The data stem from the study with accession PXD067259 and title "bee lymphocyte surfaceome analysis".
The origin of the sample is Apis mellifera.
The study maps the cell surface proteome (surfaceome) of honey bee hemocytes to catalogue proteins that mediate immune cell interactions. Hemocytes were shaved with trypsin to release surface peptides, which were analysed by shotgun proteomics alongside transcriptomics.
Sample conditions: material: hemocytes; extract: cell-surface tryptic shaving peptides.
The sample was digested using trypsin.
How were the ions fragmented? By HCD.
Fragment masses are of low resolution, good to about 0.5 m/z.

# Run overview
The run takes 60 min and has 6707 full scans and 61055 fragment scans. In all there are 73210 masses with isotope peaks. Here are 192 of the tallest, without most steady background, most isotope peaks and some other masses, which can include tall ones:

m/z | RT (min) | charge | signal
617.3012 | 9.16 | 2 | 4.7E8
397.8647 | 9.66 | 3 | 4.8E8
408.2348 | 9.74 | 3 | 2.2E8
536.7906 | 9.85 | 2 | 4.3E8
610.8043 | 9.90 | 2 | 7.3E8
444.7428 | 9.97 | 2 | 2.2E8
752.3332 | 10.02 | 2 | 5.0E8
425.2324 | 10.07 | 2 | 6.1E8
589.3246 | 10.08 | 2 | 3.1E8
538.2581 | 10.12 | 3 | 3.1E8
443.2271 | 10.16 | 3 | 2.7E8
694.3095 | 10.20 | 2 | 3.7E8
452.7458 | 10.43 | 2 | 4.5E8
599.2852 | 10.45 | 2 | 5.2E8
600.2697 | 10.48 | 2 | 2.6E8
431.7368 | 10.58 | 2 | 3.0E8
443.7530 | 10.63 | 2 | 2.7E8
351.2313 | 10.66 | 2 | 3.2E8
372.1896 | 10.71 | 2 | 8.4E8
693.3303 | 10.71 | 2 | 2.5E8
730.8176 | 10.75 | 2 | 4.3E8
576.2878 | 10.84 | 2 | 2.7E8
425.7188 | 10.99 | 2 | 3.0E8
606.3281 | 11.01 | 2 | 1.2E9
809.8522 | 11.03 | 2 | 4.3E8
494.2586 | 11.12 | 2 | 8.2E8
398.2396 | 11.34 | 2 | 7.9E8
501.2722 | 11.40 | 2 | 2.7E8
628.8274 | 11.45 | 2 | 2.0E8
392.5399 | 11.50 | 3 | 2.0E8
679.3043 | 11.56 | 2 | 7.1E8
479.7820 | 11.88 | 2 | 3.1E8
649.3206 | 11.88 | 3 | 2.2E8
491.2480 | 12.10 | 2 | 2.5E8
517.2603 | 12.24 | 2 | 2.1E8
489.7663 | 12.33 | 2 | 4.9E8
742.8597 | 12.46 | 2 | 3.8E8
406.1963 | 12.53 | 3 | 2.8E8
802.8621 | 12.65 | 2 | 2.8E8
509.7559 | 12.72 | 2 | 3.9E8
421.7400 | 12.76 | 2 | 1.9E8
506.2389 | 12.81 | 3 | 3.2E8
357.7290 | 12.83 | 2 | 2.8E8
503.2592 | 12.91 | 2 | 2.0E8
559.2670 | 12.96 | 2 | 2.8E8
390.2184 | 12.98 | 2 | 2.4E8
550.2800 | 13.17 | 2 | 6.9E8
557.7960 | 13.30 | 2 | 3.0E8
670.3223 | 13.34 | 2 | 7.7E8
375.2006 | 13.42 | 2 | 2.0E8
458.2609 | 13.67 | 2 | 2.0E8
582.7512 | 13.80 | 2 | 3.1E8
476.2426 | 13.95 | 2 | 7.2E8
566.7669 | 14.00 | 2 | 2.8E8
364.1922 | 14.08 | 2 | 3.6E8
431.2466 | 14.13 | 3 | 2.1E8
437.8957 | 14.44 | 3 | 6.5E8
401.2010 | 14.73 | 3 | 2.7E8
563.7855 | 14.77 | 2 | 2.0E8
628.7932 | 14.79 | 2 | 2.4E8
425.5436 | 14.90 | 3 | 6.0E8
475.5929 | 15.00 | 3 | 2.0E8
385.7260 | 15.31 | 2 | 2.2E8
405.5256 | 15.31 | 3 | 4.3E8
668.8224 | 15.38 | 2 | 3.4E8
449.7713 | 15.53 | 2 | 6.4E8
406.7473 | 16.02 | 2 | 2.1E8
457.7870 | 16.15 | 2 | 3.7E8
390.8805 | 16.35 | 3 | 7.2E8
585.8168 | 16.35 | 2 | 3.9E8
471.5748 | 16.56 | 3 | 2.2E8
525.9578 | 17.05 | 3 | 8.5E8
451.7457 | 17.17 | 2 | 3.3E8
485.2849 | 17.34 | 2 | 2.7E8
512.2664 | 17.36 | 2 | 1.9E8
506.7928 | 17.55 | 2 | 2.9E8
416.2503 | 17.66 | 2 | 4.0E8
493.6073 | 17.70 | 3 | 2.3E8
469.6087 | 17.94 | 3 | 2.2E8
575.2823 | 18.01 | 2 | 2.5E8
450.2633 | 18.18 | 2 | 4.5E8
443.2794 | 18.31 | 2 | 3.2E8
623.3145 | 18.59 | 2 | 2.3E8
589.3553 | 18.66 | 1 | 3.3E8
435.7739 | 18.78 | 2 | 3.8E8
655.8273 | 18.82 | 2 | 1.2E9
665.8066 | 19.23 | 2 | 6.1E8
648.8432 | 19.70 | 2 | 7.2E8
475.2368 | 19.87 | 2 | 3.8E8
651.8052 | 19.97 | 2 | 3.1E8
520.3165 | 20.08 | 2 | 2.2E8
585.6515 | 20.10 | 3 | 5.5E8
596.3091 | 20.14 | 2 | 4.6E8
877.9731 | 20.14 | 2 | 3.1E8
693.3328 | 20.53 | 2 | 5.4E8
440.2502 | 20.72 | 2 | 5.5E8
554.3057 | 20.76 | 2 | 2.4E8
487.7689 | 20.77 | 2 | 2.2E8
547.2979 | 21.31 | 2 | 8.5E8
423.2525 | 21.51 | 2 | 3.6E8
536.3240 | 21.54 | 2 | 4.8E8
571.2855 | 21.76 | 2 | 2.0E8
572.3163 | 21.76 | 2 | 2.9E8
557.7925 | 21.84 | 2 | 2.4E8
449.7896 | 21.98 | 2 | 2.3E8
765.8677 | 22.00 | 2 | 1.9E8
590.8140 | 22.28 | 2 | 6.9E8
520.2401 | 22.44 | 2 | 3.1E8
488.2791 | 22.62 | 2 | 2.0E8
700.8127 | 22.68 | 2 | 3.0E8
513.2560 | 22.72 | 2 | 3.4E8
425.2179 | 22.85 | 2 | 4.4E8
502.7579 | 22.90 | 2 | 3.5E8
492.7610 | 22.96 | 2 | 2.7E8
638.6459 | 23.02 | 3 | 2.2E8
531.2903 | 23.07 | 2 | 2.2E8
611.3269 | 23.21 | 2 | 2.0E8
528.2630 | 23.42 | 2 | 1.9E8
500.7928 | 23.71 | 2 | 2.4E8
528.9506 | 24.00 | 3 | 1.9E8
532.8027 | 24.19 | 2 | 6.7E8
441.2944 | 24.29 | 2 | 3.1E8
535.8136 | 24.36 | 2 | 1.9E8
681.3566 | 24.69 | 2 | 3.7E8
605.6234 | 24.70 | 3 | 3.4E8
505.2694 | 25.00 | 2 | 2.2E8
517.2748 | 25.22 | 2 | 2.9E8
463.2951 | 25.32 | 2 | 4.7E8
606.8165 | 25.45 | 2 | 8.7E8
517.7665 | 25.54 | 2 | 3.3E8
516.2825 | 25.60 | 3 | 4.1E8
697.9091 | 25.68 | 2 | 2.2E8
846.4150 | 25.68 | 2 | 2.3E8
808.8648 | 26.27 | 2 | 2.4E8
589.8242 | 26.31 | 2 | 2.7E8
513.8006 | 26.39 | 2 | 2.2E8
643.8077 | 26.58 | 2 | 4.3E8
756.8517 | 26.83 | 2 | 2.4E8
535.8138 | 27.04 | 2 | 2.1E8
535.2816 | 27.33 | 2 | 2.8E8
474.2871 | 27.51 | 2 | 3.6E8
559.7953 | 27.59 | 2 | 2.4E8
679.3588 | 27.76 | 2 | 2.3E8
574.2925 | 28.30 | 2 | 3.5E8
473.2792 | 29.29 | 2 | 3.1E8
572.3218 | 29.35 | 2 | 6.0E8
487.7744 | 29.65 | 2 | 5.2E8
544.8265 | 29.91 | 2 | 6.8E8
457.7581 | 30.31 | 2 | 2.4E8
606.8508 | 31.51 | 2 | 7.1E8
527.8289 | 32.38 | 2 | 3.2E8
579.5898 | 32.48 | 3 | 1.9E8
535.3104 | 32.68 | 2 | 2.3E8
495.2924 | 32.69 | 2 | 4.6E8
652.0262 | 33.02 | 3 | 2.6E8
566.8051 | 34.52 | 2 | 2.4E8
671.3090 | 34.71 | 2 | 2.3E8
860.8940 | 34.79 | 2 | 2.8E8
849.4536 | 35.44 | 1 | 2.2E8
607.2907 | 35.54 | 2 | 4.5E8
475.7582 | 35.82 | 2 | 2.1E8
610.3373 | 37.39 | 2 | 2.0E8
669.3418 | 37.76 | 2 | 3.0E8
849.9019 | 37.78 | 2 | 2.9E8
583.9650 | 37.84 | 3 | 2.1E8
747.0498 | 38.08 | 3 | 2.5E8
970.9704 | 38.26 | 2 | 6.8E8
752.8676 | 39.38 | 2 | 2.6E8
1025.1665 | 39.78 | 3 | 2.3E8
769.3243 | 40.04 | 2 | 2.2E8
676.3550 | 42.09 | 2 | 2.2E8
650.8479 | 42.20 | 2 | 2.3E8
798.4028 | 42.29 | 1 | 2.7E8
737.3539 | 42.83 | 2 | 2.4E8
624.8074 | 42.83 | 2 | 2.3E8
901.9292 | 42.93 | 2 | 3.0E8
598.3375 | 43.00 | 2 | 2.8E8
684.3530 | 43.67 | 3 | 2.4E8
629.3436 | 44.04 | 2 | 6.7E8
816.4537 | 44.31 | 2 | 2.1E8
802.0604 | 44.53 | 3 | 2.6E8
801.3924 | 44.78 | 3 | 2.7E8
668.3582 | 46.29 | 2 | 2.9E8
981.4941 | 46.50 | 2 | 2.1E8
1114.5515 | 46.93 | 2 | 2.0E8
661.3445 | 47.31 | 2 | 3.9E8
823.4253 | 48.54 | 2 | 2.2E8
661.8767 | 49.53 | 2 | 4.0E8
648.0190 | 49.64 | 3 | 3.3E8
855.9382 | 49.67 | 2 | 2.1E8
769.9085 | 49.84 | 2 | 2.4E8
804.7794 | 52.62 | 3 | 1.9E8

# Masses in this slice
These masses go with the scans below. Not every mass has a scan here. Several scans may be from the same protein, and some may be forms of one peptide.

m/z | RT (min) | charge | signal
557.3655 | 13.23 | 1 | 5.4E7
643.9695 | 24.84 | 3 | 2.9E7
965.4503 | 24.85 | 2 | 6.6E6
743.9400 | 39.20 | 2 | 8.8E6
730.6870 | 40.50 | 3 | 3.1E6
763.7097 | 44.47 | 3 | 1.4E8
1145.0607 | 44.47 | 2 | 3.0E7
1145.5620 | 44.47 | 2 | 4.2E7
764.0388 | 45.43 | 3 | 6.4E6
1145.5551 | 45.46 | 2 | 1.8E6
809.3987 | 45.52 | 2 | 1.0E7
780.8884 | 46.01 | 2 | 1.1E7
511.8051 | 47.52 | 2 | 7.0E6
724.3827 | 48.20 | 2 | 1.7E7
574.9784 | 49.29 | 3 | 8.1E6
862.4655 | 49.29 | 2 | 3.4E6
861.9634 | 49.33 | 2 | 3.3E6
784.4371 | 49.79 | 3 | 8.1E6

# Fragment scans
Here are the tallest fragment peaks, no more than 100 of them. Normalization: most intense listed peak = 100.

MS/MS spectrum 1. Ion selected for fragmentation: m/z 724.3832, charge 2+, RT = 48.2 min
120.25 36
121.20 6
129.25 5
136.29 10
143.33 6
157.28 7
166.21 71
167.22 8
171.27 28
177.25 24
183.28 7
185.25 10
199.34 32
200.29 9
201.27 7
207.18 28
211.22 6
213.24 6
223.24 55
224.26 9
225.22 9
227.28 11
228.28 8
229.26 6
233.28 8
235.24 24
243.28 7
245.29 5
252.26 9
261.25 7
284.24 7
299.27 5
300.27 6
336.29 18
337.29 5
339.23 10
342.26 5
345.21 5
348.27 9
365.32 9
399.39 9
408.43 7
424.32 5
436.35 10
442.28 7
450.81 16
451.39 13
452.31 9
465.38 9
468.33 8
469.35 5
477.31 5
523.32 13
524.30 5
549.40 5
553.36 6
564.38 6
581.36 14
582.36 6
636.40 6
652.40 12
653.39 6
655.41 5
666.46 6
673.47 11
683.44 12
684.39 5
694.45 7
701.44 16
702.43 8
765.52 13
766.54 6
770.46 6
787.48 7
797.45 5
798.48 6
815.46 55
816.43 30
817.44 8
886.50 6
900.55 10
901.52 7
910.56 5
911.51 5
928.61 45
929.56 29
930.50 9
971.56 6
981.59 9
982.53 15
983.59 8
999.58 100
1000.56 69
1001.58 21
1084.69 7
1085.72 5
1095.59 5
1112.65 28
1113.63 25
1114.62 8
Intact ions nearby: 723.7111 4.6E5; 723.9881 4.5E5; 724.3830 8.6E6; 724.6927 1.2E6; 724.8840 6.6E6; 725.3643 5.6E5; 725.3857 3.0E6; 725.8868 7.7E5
Peptide matches:
1. SFIESHNIAIIGF (0.99)
Source protein: Protein disulfide-isomerase (LOC551435, A0A7M7SQD3)
Assignments:
* 120.25 = imm F
* 166.21 = y1
* 207.18 = a2
* 223.24 = y2
* 235.24 = b2
* 336.29 = y3
* 348.27 = b3
* 477.31 = b4
* 564.38 = b5
* 673.47 = a6
* 683.44 = b6-H2O
* 684.39 = b6-H2O isotope
* 701.44 = b6
* 702.43 = b6 isotope
* 787.48 = a7
* 797.45 = b7-H2O
* 798.48 = b7-NH3
* 815.46 = b7
* 816.43 = b7 isotope
* 900.55 = a8
* 910.56 = b8-H2O
* 928.61 = b8
* 929.56 = b8 isotope
* 981.59 = b9-H2O
* 982.53 = b9-NH3
* 983.59 = b9-NH3 isotope
* 999.58 = b9
* 1000.56 = b9 isotope
* 1084.69 = a10
* 1095.59 = b10-NH3
* 1112.65 = b10
* 1113.63 = b10 isotope

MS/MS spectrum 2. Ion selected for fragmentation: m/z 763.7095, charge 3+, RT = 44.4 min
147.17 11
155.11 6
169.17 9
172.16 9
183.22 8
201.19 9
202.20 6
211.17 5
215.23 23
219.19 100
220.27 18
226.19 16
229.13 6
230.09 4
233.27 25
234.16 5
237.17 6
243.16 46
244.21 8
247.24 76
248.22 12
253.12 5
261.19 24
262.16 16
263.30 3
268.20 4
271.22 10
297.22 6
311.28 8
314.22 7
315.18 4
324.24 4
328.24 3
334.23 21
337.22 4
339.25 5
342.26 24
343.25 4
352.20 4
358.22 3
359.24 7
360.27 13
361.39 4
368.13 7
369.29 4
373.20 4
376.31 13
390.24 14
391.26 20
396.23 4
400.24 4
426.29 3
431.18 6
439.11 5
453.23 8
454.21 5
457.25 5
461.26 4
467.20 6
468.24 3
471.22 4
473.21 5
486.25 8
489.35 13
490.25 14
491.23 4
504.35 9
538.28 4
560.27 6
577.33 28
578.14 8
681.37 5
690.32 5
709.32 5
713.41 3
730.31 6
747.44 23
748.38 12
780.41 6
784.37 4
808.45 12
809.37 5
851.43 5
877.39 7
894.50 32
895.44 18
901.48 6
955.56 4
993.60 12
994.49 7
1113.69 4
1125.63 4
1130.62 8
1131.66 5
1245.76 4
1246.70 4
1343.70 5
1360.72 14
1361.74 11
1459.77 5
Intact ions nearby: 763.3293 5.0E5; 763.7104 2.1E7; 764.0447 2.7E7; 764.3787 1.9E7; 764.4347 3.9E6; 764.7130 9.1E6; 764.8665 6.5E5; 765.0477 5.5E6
Peptide matches:
1. VFLEVGNAVDDHVFGISNNDK (0.99)
Source protein: Protein disulfide-isomerase (LOC551435, A0A7M7SQD3)
Assignments:
* 147.17 = y1
* 219.19 = a2
* 247.24 = b2
* 262.16 = y2
* 342.26 = b3-H2O
* 358.22 = y3-H2O
* 359.24 = y3-NH3
* 360.27 = b3
* 361.39 = b3 isotope
* 376.31 = y3
* 489.35 = b4
* 490.25 = y4
* 491.23 = y4 isotope
* 560.27 = y5-NH3
* 577.33 = y5
* 578.14 = y5 isotope
* 690.32 = y6
* 747.44 = y7
* 748.38 = y7 isotope
* 851.43 = y16 2+
* 894.50 = y8
* 895.44 = y8 isotope
* 993.60 = y9
* 994.49 = y9 isotope
* 1130.62 = y10
* 1131.66 = y10 isotope
* 1245.76 = y11
* 1246.70 = y11 isotope
* 1343.70 = y12-NH3
* 1360.72 = y12
* 1361.74 = y12 isotope
* 1459.77 = y13

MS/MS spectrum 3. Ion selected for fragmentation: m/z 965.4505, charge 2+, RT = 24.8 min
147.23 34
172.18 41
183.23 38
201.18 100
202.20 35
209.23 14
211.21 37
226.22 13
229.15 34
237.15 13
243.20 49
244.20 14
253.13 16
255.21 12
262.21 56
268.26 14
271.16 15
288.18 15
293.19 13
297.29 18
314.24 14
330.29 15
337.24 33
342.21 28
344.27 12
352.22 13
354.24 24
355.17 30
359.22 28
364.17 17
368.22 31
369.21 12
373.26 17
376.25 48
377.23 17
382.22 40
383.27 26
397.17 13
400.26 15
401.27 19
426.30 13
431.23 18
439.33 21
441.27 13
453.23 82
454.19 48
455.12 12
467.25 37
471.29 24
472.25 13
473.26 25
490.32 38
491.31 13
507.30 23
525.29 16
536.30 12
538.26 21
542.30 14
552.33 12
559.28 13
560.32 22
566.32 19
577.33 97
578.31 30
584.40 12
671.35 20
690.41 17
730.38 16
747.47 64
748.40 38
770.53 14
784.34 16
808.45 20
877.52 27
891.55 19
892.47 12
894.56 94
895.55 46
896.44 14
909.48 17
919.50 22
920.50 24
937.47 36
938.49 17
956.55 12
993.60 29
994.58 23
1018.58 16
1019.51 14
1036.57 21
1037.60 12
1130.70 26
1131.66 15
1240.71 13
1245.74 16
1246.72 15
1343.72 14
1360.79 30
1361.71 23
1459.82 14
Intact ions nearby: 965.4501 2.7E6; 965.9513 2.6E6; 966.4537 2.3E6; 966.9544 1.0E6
Against scan 2, the neutral mass is about 359.22 Da lighter. Shared peaks include scan 2's y6, y7, y8, y9, y10, y11, y12 and y13.
Peptide matches:
1. EVGNAVDDHVFGISNNDK (0.99)
Source protein: Protein disulfide-isomerase (LOC551435, A0A7M7SQD3)
Assignments:
* 147.23 = y1
* 201.18 = a2
* 211.21 = b2-H2O
* 229.15 = b2
* 262.21 = y2
* 268.26 = b3-H2O
* 359.22 = y3-NH3
* 376.25 = y3
* 377.23 = y3 isotope
* 382.22 = b4-H2O
* 400.26 = b4
* 453.23 = b5-H2O
* 471.29 = b5
* 473.26 = y4-NH3
* 490.32 = y4
* 491.31 = y4 isotope
* 542.30 = a6
* 552.33 = b6-H2O
* 559.28 = y5-H2O
* 560.32 = y5-NH3
* 577.33 = y5
* 578.31 = y5 isotope
* 690.41 = y6
* 730.38 = y7-NH3 or y13 2+
* 747.47 = y7
* 748.40 = y7 isotope
* 894.56 = y8
* 895.55 = y8 isotope
* 909.48 = a9
* 919.50 = b9-H2O
* 920.50 = b9-NH3
* 937.47 = b9
* 938.49 = b9 isotope
* 956.55 = precursor-H2O 2+
* 993.60 = y9
* 994.58 = y9 isotope
* 1018.58 = b10-H2O
* 1036.57 = b10
* 1037.60 = b10 isotope
* 1130.70 = y10
* 1131.66 = y10 isotope
* 1240.71 = b12
* 1245.74 = y11
* 1246.72 = y11 isotope
* 1360.79 = y12
* 1361.71 = y12 isotope
* 1459.82 = y13

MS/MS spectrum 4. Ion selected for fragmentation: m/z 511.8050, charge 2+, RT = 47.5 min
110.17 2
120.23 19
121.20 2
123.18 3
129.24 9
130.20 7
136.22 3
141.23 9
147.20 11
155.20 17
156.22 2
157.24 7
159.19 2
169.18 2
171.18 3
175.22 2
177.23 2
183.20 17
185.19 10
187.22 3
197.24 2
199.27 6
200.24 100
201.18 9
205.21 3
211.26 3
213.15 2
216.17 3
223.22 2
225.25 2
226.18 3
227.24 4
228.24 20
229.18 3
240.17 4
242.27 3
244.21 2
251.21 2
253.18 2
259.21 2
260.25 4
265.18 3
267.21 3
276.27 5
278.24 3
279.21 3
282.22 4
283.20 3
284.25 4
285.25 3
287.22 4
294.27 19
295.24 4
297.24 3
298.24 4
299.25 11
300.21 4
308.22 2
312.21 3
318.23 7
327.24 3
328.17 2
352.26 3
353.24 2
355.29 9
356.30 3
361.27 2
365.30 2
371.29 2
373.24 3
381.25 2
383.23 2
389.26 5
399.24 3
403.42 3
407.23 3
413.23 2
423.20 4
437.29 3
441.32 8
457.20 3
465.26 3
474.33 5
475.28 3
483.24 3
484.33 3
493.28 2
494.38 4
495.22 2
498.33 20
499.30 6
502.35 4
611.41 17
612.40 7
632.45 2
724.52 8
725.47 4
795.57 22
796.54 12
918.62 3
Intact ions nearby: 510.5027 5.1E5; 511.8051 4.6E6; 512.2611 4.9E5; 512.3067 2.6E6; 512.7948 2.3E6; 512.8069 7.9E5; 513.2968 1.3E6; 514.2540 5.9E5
Peptide matches:
1. NIAIIGFFK (0.99)
Source protein: Protein disulfide-isomerase (LOC551435, A0A7M7SQD3)
Assignments:
* 120.23 = imm F
* 129.24 = y1-H2O
* 147.20 = y1
* 200.24 = a2
* 211.26 = b2-NH3
* 228.24 = b2
* 276.27 = y2-H2O
* 282.22 = b3-NH3
* 294.27 = y2
* 299.25 = b3
* 441.32 = y3
* 498.33 = y4
* 499.30 = y4 isotope
* 611.41 = y5
* 612.40 = y5 isotope
* 724.52 = y6
* 725.47 = y6 isotope
* 795.57 = y7
* 796.54 = y7 isotope

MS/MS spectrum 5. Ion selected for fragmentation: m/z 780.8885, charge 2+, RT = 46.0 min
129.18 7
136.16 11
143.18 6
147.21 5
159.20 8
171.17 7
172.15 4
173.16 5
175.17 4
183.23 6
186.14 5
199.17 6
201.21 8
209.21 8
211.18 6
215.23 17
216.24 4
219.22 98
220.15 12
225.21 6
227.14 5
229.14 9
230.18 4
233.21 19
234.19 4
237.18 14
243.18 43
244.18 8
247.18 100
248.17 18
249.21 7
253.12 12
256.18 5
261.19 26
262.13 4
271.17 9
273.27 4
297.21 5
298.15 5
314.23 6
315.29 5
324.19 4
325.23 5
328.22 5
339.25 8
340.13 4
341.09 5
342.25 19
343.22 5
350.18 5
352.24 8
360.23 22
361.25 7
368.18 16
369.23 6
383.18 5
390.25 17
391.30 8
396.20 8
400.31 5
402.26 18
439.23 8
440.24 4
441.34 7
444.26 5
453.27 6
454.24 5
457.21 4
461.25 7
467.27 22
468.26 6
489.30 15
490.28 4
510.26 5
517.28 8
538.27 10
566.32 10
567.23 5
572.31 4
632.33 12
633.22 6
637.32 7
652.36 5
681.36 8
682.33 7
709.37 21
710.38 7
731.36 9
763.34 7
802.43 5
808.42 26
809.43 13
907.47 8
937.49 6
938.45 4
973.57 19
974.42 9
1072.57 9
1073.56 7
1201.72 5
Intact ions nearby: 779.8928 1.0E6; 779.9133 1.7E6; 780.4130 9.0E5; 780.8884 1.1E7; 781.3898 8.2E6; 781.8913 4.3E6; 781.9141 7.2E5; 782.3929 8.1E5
Against scan 2, the neutral mass is about 728.34 Da lighter. Shared peaks include scan 2's b2, b3 and b4. Shifted by that mass: scan 2's y10 to 402.26 (y3 here), y11 to 517.28 (y4 here), y12 to 632.33 (y5 here), y13 to 731.36 (y6 here).
Peptide matches:
1. VFLEVGNAVDDHVF (0.99)
Source protein: Protein disulfide-isomerase (LOC551435, A0A7M7SQD3)
Assignments:
* 219.22 = a2
* 229.14 = b2-H2O
* 247.18 = b2
* 342.25 = b3-H2O
* 360.23 = b3
* 361.25 = b3 isotope
* 402.26 = y3
* 461.25 = a4
* 489.30 = b4
* 490.28 = b4 isotope
* 517.28 = y4
* 632.33 = y5
* 633.22 = y5 isotope
* 731.36 = y6
* 802.43 = y7
* 973.57 = y9
* 974.42 = y9 isotope
* 1072.57 = y10
* 1073.56 = y10 isotope

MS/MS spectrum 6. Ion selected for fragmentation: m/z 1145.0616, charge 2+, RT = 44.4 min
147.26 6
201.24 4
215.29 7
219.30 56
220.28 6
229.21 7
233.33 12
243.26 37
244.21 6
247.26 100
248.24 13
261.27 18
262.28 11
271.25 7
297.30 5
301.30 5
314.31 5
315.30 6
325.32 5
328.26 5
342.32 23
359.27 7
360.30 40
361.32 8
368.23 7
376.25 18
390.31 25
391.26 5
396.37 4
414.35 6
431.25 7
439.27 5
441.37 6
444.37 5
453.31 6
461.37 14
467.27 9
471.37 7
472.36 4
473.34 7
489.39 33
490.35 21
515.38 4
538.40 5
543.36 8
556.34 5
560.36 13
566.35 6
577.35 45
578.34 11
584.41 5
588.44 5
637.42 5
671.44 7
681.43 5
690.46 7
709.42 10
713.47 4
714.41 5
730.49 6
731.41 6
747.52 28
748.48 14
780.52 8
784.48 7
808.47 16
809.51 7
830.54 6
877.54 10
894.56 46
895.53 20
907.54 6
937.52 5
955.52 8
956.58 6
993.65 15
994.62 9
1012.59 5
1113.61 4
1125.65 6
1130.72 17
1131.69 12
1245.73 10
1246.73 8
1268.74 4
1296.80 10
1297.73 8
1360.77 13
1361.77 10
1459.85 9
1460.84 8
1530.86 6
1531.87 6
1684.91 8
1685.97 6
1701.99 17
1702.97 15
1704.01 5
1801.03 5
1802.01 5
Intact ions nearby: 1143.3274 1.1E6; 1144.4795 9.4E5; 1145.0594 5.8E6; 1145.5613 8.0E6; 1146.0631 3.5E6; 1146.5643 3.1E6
The same neutral mass as scan 2, in a different charge state and at about the same time. The peaks in common include that scan's y6, y7, y8, y9, y10, y11, y12 and y13.
Peptide matches:
1. VFLEVGNAVDDHVFGISNNDK (0.99)
Source protein: Protein disulfide-isomerase (LOC551435, A0A7M7SQD3)
Assignments:
* 147.26 = y1
* 219.30 = a2
* 229.21 = b2-H2O
* 247.26 = b2
* 262.28 = y2
* 342.32 = b3-H2O
* 359.27 = y3-NH3
* 360.30 = b3
* 361.32 = b3 isotope
* 376.25 = y3
* 461.37 = a4
* 471.37 = b4-H2O
* 473.34 = y4-NH3
* 489.39 = b4
* 490.35 = y4
* 560.36 = y5-NH3
* 577.35 = y5
* 578.34 = y5 isotope
* 588.44 = b5
* 690.46 = y6
* 747.52 = y7
* 748.48 = y7 isotope
* 830.54 = b8
* 877.54 = y8-NH3
* 894.56 = y8
* 895.53 = y8 isotope
* 993.65 = y9
* 994.62 = y9 isotope
* 1113.61 = y10-NH3
* 1130.72 = y10
* 1131.69 = y10 isotope
* 1245.73 = y11
* 1246.73 = y11 isotope
* 1268.74 = a12
* 1296.80 = b12
* 1297.73 = b12 isotope
* 1360.77 = y12
* 1361.77 = y12 isotope
* 1459.85 = y13
* 1460.84 = y13 isotope
* 1530.86 = y14
* 1531.87 = y14 isotope
* 1701.99 = y16
* 1702.97 = y16 isotope
* 1801.03 = y17
* 1802.01 = y17 isotope

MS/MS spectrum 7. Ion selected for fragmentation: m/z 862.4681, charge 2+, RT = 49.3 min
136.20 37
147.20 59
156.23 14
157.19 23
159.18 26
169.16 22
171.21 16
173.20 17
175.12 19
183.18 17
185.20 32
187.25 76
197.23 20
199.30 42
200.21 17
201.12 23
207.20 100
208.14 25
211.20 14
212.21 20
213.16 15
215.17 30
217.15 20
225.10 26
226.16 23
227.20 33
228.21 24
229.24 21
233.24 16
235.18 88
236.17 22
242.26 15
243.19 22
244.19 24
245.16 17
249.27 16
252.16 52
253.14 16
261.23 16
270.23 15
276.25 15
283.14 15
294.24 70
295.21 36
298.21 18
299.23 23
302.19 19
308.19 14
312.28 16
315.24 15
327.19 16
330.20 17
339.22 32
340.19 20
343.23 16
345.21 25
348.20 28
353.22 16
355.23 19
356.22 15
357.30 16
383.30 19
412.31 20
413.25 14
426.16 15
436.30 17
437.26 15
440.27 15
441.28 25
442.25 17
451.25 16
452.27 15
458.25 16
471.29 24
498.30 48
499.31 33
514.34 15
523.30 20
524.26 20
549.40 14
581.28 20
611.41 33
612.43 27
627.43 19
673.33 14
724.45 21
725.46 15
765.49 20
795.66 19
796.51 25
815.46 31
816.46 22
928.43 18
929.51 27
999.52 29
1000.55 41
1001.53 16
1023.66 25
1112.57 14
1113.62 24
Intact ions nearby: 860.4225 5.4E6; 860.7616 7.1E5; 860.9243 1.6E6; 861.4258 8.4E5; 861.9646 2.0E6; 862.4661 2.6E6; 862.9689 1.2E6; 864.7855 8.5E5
Peptide matches:
1. SFIESHNIAIIGFFK as its M+1 isotope (0.95)
Source protein: Protein disulfide-isomerase (LOC551435, A0A7M7SQD3)
Assignments:
* 147.20 = y1
* 207.20 = a2
* 217.15 = b2-H2O
* 235.18 = b2
* 276.25 = y2-H2O
* 294.24 = y2
* 330.20 = b3-H2O
* 348.20 = b3
* 441.28 = y3
* 498.30 = y4
* 611.41 = y5
* 673.33 = a6
* 724.45 = y6
* 795.66 = y7
* 815.46 = b7
* 928.43 = b8
* 999.52 = b9
* 1112.57 = b10

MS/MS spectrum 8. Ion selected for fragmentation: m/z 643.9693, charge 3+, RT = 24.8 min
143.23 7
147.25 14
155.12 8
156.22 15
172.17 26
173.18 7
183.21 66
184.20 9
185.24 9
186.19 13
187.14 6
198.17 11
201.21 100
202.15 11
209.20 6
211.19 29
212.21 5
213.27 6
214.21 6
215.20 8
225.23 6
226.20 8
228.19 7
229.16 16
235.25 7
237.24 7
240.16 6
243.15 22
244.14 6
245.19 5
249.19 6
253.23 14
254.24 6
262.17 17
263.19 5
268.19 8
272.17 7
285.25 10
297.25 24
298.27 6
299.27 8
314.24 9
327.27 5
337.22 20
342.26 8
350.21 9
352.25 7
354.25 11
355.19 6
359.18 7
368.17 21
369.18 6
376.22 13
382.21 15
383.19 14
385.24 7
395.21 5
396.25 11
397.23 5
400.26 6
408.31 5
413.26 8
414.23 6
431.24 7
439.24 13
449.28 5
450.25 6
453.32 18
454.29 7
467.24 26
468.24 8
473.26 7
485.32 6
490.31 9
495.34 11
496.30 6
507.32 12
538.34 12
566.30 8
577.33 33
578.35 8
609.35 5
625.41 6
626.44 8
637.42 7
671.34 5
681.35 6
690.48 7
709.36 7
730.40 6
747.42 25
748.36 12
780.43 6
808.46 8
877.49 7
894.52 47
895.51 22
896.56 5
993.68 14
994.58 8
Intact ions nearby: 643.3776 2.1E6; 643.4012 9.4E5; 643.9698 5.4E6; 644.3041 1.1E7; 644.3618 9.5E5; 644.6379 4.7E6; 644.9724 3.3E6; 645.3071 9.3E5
The same neutral mass as scan 3, at another charge and at about the same time. Shared peaks include that scan's y2, y3, y4, y5, y6, y7, y8 and y9.
Peptide matches:
1. EVGNAVDDHVFGISNNDK (0.99)
Source protein: Protein disulfide-isomerase (LOC551435, A0A7M7SQD3)
Assignments:
* 147.25 = y1
* 201.21 = a2
* 211.19 = b2-H2O
* 229.16 = b2
* 262.17 = y2
* 268.19 = b3-H2O
* 359.18 = y3-NH3
* 376.22 = y3
* 382.21 = b4-H2O
* 400.26 = b4
* 453.32 = b5-H2O
* 473.26 = y4-NH3
* 490.31 = y4
* 577.33 = y5
* 578.35 = y5 isotope
* 690.48 = y6
* 747.42 = y7
* 748.36 = y7 isotope
* 877.49 = y8-NH3
* 894.52 = y8
* 895.51 = y8 isotope
* 993.68 = y9
* 994.58 = y9 isotope

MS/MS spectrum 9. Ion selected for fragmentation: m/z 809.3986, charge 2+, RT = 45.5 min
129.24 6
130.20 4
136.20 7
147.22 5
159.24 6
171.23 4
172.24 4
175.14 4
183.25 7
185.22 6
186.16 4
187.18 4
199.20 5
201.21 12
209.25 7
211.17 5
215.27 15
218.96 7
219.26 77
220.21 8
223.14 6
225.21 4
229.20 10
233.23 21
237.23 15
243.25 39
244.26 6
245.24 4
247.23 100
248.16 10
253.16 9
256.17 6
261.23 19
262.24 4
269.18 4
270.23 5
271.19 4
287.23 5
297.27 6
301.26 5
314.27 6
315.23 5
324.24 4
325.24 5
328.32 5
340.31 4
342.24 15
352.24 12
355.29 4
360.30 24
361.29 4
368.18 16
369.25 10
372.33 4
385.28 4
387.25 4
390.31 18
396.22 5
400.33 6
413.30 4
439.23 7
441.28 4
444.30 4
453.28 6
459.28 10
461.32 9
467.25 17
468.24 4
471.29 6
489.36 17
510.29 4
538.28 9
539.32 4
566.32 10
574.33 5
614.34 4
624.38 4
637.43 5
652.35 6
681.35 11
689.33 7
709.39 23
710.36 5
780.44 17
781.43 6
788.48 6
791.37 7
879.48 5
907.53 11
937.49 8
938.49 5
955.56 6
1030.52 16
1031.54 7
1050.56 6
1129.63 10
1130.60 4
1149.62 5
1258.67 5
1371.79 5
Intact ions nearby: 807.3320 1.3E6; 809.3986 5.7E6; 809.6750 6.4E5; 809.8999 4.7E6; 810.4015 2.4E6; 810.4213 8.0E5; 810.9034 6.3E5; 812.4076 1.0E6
Compared with scan 5, the neutral mass is about 57.02 Da heavier. The peaks in common include scan 5's b2, b3 and b4. Moved by the same mass: that scan's y3 to 459.28 (y4 here), y4 to 574.33 (y5 here), y5 to 689.33 (y6 here), y6 to 788.48 (y7 here), y9 to 1030.52 (y10 here).
Peptide matches:
1. VFLEVGNAVDDHVFG (0.99)
Source protein: Protein disulfide-isomerase (LOC551435, A0A7M7SQD3)
Assignments:
* 219.26 = a2
* 223.14 = y2
* 229.20 = b2-H2O
* 247.23 = b2
* 342.24 = b3-H2O
* 360.30 = b3
* 361.29 = b3 isotope
* 441.28 = y4-H2O
* 459.28 = y4
* 461.32 = a4
* 471.29 = b4-H2O
* 489.36 = b4
* 574.33 = y5
* 689.33 = y6
* 788.48 = y7
* 955.56 = y9-H2O
* 1030.52 = y10
* 1031.54 = y10 isotope
* 1129.63 = y11
* 1130.60 = y11 isotope
* 1258.67 = y12
* 1371.79 = y13

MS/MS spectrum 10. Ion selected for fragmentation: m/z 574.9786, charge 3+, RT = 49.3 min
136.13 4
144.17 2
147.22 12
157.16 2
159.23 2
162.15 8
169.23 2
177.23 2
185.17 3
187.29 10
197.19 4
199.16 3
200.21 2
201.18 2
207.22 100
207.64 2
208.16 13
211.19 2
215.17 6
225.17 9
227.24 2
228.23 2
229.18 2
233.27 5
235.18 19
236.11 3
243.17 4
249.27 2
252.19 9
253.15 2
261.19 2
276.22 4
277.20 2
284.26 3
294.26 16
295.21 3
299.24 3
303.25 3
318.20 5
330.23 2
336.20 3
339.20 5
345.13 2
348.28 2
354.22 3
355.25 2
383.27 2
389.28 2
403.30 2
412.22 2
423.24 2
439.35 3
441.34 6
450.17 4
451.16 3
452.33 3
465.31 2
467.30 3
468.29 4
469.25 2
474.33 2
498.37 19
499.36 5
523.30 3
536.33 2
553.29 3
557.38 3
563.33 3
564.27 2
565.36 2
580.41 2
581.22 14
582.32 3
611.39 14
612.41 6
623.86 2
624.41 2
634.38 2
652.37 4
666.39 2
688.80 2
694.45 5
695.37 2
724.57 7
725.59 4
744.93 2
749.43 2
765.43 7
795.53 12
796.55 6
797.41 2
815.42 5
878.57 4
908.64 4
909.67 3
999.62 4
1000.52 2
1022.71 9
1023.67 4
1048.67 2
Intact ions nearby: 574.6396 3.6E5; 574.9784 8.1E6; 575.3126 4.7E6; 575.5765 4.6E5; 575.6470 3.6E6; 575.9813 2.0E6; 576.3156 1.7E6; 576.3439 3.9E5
Against scan 1, this peptide measures about 275.16 Da heavier. The peaks in common include scan 1's b2, b3, b7 and b9. Moved by the same mass: that scan's y1 to 441.34 (y3 here), y2 to 498.37 (y4 here), y3 to 611.39 (y5 here).
Peptide matches:
1. SFIESHNIAIIGFFK (0.99)
Source protein: Protein disulfide-isomerase (LOC551435, A0A7M7SQD3)
Assignments:
* 147.22 = y1
* 207.22 = a2
* 235.18 = b2
* 276.22 = y2-H2O
* 294.26 = y2
* 348.28 = b3
* 441.34 = y3
* 498.37 = y4
* 499.36 = y4 isotope
* 611.39 = y5
* 612.41 = y5 isotope
* 724.57 = y6
* 725.59 = y6 isotope
* 795.53 = y7
* 796.55 = y7 isotope
* 815.42 = b7
* 908.64 = y8
* 909.67 = y8 isotope
* 999.62 = b9
* 1000.52 = b9 isotope
* 1022.71 = y9
* 1023.67 = y9 isotope

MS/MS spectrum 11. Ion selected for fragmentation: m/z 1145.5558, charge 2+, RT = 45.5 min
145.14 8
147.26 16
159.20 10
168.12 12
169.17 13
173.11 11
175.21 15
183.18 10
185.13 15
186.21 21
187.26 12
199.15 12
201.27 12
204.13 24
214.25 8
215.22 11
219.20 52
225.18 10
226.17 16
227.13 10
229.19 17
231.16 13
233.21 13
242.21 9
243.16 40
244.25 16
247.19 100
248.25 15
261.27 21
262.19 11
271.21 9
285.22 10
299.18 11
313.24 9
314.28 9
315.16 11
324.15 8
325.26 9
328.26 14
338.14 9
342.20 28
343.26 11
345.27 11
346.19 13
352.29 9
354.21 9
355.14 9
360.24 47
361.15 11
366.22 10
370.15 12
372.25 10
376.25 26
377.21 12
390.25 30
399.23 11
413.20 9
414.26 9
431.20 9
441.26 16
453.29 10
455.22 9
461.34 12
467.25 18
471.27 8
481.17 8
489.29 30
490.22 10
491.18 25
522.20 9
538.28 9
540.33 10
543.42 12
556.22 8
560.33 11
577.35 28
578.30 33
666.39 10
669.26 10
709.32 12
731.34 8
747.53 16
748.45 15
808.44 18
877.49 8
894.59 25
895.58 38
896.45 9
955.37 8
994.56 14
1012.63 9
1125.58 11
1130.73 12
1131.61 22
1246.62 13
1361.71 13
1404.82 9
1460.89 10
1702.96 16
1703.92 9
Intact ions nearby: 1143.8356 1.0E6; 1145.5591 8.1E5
Compared with scan 6, this peptide measures about 0.99 Da heavier. Shared peaks include that scan's b2, b3, b4, y1, y2 and y3.
Peptide matches:
1. VFLEVGNAVDDHVFGISN[+0.9840]NDK (0.60)
2. VFLEVGNAVDDHVFGISNN[+0.9840]DK (0.35)
The doubt is over which residue is modified.
Source protein: Protein disulfide-isomerase (LOC551435, A0A7M7SQD3)
Assignments (best match):
* 147.26 = y1
* 219.20 = a2
* 229.19 = b2-H2O
* 247.19 = b2
* 262.19 = y2
* 342.20 = b3-H2O
* 360.24 = b3
* 361.15 = b3 isotope
* 376.25 = y3
* 461.34 = a4
* 471.27 = b4-H2O
* 489.29 = b4
* 490.22 = b4 isotope
* 491.18 = y4
* 560.33 = y5-H2O or a5
* 578.30 = y5
* 748.45 = y7
* 877.49 = y8-H2O
* 895.58 = y8
* 896.45 = y8 isotope
* 994.56 = y9
* 1131.61 = y10
* 1246.62 = y11
* 1361.71 = y12
* 1702.96 = y16
* 1703.92 = y16 isotope

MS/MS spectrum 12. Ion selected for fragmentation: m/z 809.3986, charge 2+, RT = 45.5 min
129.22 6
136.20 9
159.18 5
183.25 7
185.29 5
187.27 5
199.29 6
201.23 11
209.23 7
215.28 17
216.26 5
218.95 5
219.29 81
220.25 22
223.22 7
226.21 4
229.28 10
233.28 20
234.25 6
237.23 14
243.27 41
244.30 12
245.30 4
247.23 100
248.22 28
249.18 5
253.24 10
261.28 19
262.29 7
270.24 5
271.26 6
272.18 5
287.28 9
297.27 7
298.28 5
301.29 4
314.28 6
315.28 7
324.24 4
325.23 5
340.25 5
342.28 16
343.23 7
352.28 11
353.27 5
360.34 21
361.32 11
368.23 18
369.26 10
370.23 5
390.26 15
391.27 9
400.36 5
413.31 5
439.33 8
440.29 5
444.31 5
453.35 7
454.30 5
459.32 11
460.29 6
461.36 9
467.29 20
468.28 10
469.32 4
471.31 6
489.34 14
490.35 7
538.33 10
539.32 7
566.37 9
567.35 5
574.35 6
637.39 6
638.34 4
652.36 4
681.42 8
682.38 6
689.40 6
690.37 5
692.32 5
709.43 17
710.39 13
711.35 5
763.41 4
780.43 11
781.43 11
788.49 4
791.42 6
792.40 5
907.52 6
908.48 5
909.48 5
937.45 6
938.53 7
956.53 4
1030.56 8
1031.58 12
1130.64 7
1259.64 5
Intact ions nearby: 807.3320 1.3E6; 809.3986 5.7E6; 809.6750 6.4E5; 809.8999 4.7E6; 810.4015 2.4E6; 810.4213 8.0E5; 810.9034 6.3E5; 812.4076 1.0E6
Same precursor as scan 9 and at about the same time. Recurring here: scan 9's b3, b4, y2, y4, y5, y6, y7 and y10.
Peptide matches:
1. VFLEVGNAVDDHVFG (0.99)
Source protein: Protein disulfide-isomerase (LOC551435, A0A7M7SQD3)
Assignments:
* 219.29 = a2
* 223.22 = y2
* 229.28 = b2-H2O
* 247.23 = b2
* 342.28 = b3-H2O
* 360.34 = b3
* 459.32 = y4
* 461.36 = a4
* 471.31 = b4-H2O
* 489.34 = b4
* 574.35 = y5
* 689.40 = y6
* 788.49 = y7
* 956.53 = y9-NH3
* 1030.56 = y10

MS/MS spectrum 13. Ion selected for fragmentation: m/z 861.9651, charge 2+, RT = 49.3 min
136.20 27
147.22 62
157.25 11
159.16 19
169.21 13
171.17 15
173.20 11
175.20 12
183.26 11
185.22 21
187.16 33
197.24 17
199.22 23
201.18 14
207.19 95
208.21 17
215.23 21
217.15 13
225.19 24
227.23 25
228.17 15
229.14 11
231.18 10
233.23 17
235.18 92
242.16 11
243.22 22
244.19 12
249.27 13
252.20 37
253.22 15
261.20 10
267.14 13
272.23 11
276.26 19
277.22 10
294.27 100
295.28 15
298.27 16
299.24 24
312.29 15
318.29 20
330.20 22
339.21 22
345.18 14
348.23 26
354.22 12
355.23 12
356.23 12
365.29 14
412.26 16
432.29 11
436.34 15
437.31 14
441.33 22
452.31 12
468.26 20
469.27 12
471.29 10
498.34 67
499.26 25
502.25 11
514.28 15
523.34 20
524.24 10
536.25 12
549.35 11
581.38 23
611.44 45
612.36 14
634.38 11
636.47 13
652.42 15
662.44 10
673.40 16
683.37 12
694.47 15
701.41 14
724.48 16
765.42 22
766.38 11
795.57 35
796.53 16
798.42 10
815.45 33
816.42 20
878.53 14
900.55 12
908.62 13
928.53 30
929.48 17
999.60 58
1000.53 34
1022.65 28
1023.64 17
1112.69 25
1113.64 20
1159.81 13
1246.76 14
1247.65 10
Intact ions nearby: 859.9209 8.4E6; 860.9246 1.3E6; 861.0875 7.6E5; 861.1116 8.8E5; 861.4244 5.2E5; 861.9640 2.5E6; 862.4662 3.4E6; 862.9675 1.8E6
The same neutral mass as scan 10, in a different charge state and at about the same time. Shared peaks include scan 10's y2, y3, y4, y5, y6, y7, y8 and y9.
Peptide matches:
1. SFIESHNIAIIGFFK (0.99)
Source protein: Protein disulfide-isomerase (LOC551435, A0A7M7SQD3)
Assignments:
* 147.22 = y1
* 207.19 = a2
* 217.15 = b2-H2O
* 235.18 = b2
* 276.26 = y2-H2O
* 294.27 = y2
* 330.20 = b3-H2O
* 348.23 = b3
* 441.33 = y3
* 498.34 = y4
* 499.26 = y4 isotope
* 611.44 = y5
* 612.36 = y5 isotope
* 673.40 = a6
* 683.37 = b6-H2O
* 701.41 = b6
* 724.48 = y6
* 795.57 = y7
* 796.53 = y7 isotope
* 798.42 = b7-NH3
* 815.45 = b7
* 816.42 = b7 isotope
* 908.62 = y8
* 928.53 = b8
* 929.48 = b8 isotope
* 999.60 = b9
* 1000.53 = b9 isotope
* 1022.65 = y9
* 1023.64 = y9 isotope
* 1112.69 = b10
* 1113.64 = b10 isotope
* 1159.81 = y10
* 1246.76 = y11
* 1247.65 = y11 isotope

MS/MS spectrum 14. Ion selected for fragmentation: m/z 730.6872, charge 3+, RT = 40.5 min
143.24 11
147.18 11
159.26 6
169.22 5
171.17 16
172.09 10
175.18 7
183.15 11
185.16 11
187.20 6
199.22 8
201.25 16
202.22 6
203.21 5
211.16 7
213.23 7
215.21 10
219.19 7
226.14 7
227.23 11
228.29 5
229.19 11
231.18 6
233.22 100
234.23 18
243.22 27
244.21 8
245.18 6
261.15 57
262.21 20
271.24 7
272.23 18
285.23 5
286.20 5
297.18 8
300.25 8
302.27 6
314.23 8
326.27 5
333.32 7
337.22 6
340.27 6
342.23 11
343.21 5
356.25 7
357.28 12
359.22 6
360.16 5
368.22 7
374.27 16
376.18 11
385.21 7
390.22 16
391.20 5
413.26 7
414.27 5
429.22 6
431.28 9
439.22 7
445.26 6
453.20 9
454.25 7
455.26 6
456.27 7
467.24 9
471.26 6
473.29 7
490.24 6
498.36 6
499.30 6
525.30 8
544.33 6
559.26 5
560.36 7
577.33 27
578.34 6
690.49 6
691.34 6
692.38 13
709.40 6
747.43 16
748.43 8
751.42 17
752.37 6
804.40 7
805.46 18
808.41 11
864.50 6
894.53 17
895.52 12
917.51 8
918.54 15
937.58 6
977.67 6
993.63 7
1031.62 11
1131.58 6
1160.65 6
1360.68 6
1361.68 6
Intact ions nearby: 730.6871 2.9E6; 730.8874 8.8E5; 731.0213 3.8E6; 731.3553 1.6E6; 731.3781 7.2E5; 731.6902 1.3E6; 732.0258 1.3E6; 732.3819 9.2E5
Relative to scan 2, the neutral mass is about 99.07 Da lighter. Shared peaks include scan 2's y3, y4, y5, y6, y7, y8, y9 and y12. Moved by the same mass: that scan's b3 to 261.15 (b2 here), b4 to 390.22 (b3 here).
Peptide matches:
1. FLEVGNAVDDHVFGISNNDK (0.99)
Source protein: Protein disulfide-isomerase (LOC551435, A0A7M7SQD3)
Assignments:
* 147.18 = y1
* 233.22 = a2
* 243.22 = b2-H2O
* 261.15 = b2
* 262.21 = y2
* 359.22 = y3-NH3
* 374.27 = y7 2+
* 376.18 = y3
* 390.22 = b3
* 391.20 = b3 isotope
* 490.24 = y4
* 559.26 = y5-H2O
* 577.33 = y5
* 578.34 = y5 isotope
* 690.49 = y6
* 747.43 = y7
* 748.43 = y7 isotope
* 894.53 = y8
* 895.52 = y8 isotope
* 993.63 = y9
* 1360.68 = y12
* 1361.68 = y12 isotope

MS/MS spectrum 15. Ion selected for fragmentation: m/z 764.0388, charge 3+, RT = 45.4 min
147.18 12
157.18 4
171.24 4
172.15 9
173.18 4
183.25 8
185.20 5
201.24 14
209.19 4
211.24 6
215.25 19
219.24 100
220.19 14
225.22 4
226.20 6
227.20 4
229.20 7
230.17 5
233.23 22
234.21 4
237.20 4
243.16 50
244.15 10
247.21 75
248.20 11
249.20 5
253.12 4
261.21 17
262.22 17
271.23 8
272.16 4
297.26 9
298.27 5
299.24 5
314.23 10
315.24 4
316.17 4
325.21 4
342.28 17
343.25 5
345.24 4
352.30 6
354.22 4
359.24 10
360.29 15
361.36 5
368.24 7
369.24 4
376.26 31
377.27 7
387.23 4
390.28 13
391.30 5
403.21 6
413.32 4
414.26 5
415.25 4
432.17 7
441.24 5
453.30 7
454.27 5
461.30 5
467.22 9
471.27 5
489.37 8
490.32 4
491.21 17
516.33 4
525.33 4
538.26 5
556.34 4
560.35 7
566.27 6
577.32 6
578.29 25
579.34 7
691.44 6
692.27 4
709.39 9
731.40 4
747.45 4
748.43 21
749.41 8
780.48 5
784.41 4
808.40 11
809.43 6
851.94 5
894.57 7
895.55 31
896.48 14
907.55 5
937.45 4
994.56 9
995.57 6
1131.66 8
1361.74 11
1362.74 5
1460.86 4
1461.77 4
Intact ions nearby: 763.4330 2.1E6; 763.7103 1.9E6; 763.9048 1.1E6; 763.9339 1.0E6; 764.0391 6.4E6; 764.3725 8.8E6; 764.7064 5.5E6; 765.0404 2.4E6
Compared with scan 6, this peptide measures about 0.99 Da heavier. Recurring here: that scan's b2, b3, b4, y1, y2 and y3.
Peptide matches:
1. VFLEVGNAVDDHVFGISN[+0.9840]NDK (0.75)
2. VFLEVGNAVDDHVFGISNN[+0.9840]DK (0.25)
The doubt is over which residue is modified.
Source protein: Protein disulfide-isomerase (LOC551435, A0A7M7SQD3)
Assignments (best match):
* 147.18 = y1
* 219.24 = a2
* 229.20 = b2-H2O
* 247.21 = b2
* 262.22 = y2
* 342.28 = b3-H2O
* 359.24 = y3-NH3
* 360.29 = b3
* 361.36 = b3 isotope
* 376.26 = y3
* 377.27 = y3 isotope
* 489.37 = b4
* 491.21 = y4
* 578.29 = y5
* 579.34 = y5 isotope
* 691.44 = y6
* 748.43 = y7
* 749.41 = y7 isotope
* 851.94 = y16 2+
* 895.55 = y8
* 896.48 = y8 isotope
* 994.56 = y9
* 995.57 = y9 isotope
* 1131.66 = y10
* 1361.74 = y12
* 1362.74 = y12 isotope
* 1460.86 = y13
* 1461.77 = y13 isotope

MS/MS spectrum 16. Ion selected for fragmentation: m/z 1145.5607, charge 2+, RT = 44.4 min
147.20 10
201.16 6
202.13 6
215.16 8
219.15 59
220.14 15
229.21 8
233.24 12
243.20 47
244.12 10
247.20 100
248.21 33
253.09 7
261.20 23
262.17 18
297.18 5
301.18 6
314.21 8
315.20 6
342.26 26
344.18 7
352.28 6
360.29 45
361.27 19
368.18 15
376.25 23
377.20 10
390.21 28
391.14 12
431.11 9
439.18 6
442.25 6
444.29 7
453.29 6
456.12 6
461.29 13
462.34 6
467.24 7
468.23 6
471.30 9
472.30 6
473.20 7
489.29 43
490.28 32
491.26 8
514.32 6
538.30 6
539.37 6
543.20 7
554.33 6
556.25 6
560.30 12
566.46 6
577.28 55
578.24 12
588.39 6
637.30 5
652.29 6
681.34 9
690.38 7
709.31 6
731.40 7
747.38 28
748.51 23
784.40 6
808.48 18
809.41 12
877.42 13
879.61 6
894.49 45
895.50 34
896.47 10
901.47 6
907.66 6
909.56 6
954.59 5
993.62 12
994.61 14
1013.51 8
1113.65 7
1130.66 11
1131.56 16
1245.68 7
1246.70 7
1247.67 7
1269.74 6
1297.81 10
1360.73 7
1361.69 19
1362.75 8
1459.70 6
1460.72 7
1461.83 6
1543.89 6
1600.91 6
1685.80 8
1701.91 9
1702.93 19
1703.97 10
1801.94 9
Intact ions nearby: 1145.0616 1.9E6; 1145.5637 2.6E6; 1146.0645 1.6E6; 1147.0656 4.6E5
Peptide matches:
1. VFLEVGN[+0.9840]AVDDHVFGISNNDK (0.35)
2. VFLEVGNAVDDHVFGISNNDK as its M+1 isotope (0.25)
3. VFLEVGNAVDDHVFGISN[+0.9840]NDK (0.15)
4. VFLEVGNAVDDHVFGISNN[+0.9840]DK (0.10)
Deamidation and a 13C precursor both add about 1 Da.
Source protein: Protein disulfide-isomerase (LOC551435, A0A7M7SQD3)
Assignments (best match):
* 147.20 = y1
* 219.15 = a2
* 229.21 = b2-H2O
* 247.20 = b2
* 262.17 = y2
* 342.26 = b3-H2O
* 360.29 = b3
* 376.25 = y3
* 461.29 = a4
* 471.30 = b4-H2O
* 473.20 = y4-NH3
* 489.29 = b4
* 490.28 = y4
* 491.26 = y4 isotope
* 560.30 = y5-NH3 or a5
* 577.28 = y5
* 578.24 = y5 isotope
* 588.39 = b5
* 690.38 = y6
* 747.38 = y7
* 877.42 = y8-NH3
* 894.49 = y8
* 993.62 = y9
* 1113.65 = y10-NH3
* 1130.66 = y10
* 1245.68 = y11
* 1246.70 = y11 isotope
* 1269.74 = a12
* 1360.73 = y12
* 1459.70 = y13
* 1543.89 = b14
* 1600.91 = b15
* 1685.80 = y16-NH3
* 1702.93 = y16
* 1703.97 = y16 isotope
* 1801.94 = y17

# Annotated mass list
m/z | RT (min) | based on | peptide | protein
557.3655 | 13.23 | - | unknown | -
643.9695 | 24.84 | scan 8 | EVGNAVDDHVFGISNNDK | Protein disulfide-isomerase (A0A7M7SQD3)
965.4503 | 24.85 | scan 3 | EVGNAVDDHVFGISNNDK | Protein disulfide-isomerase (A0A7M7SQD3)
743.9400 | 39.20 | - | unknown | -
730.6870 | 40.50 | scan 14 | FLEVGNAVDDHVFGISNNDK | Protein disulfide-isomerase (A0A7M7SQD3)
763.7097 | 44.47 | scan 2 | VFLEVGNAVDDHVFGISNNDK | Protein disulfide-isomerase (A0A7M7SQD3)
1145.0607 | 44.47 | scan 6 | VFLEVGNAVDDHVFGISNNDK | Protein disulfide-isomerase (A0A7M7SQD3)
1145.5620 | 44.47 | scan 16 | VFLEVGN[+0.9840]AVDDHVFGISNNDK (uncertain) | Protein disulfide-isomerase (A0A7M7SQD3)
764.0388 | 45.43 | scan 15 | VFLEVGNAVDDHVFGISN[+0.9840]NDK (site uncertain) | Protein disulfide-isomerase (A0A7M7SQD3)
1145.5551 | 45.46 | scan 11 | VFLEVGNAVDDHVFGISN[+0.9840]NDK (site uncertain) | Protein disulfide-isomerase (A0A7M7SQD3)
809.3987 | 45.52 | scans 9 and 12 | VFLEVGNAVDDHVFG | Protein disulfide-isomerase (A0A7M7SQD3)
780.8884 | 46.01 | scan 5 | VFLEVGNAVDDHVF | Protein disulfide-isomerase (A0A7M7SQD3)
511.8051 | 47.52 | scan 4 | NIAIIGFFK | Protein disulfide-isomerase (A0A7M7SQD3)
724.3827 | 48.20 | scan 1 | SFIESHNIAIIGF | Protein disulfide-isomerase (A0A7M7SQD3)
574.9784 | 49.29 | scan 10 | SFIESHNIAIIGFFK | Protein disulfide-isomerase (A0A7M7SQD3)
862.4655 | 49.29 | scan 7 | SFIESHNIAIIGFFK as its M+1 isotope | Protein disulfide-isomerase (A0A7M7SQD3)
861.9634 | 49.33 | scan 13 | SFIESHNIAIIGFFK | Protein disulfide-isomerase (A0A7M7SQD3)
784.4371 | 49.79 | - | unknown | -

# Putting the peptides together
- Scans 1, 2, 3, 4, 5, 6, 7, 8, 9, 10, 11, 12, 13, 14, 15 and 16: 8 peptides of Protein disulfide-isomerase (LOC551435, A0A7M7SQD3). These scans cover residues 146-160 and 169-189 of its 495 residues.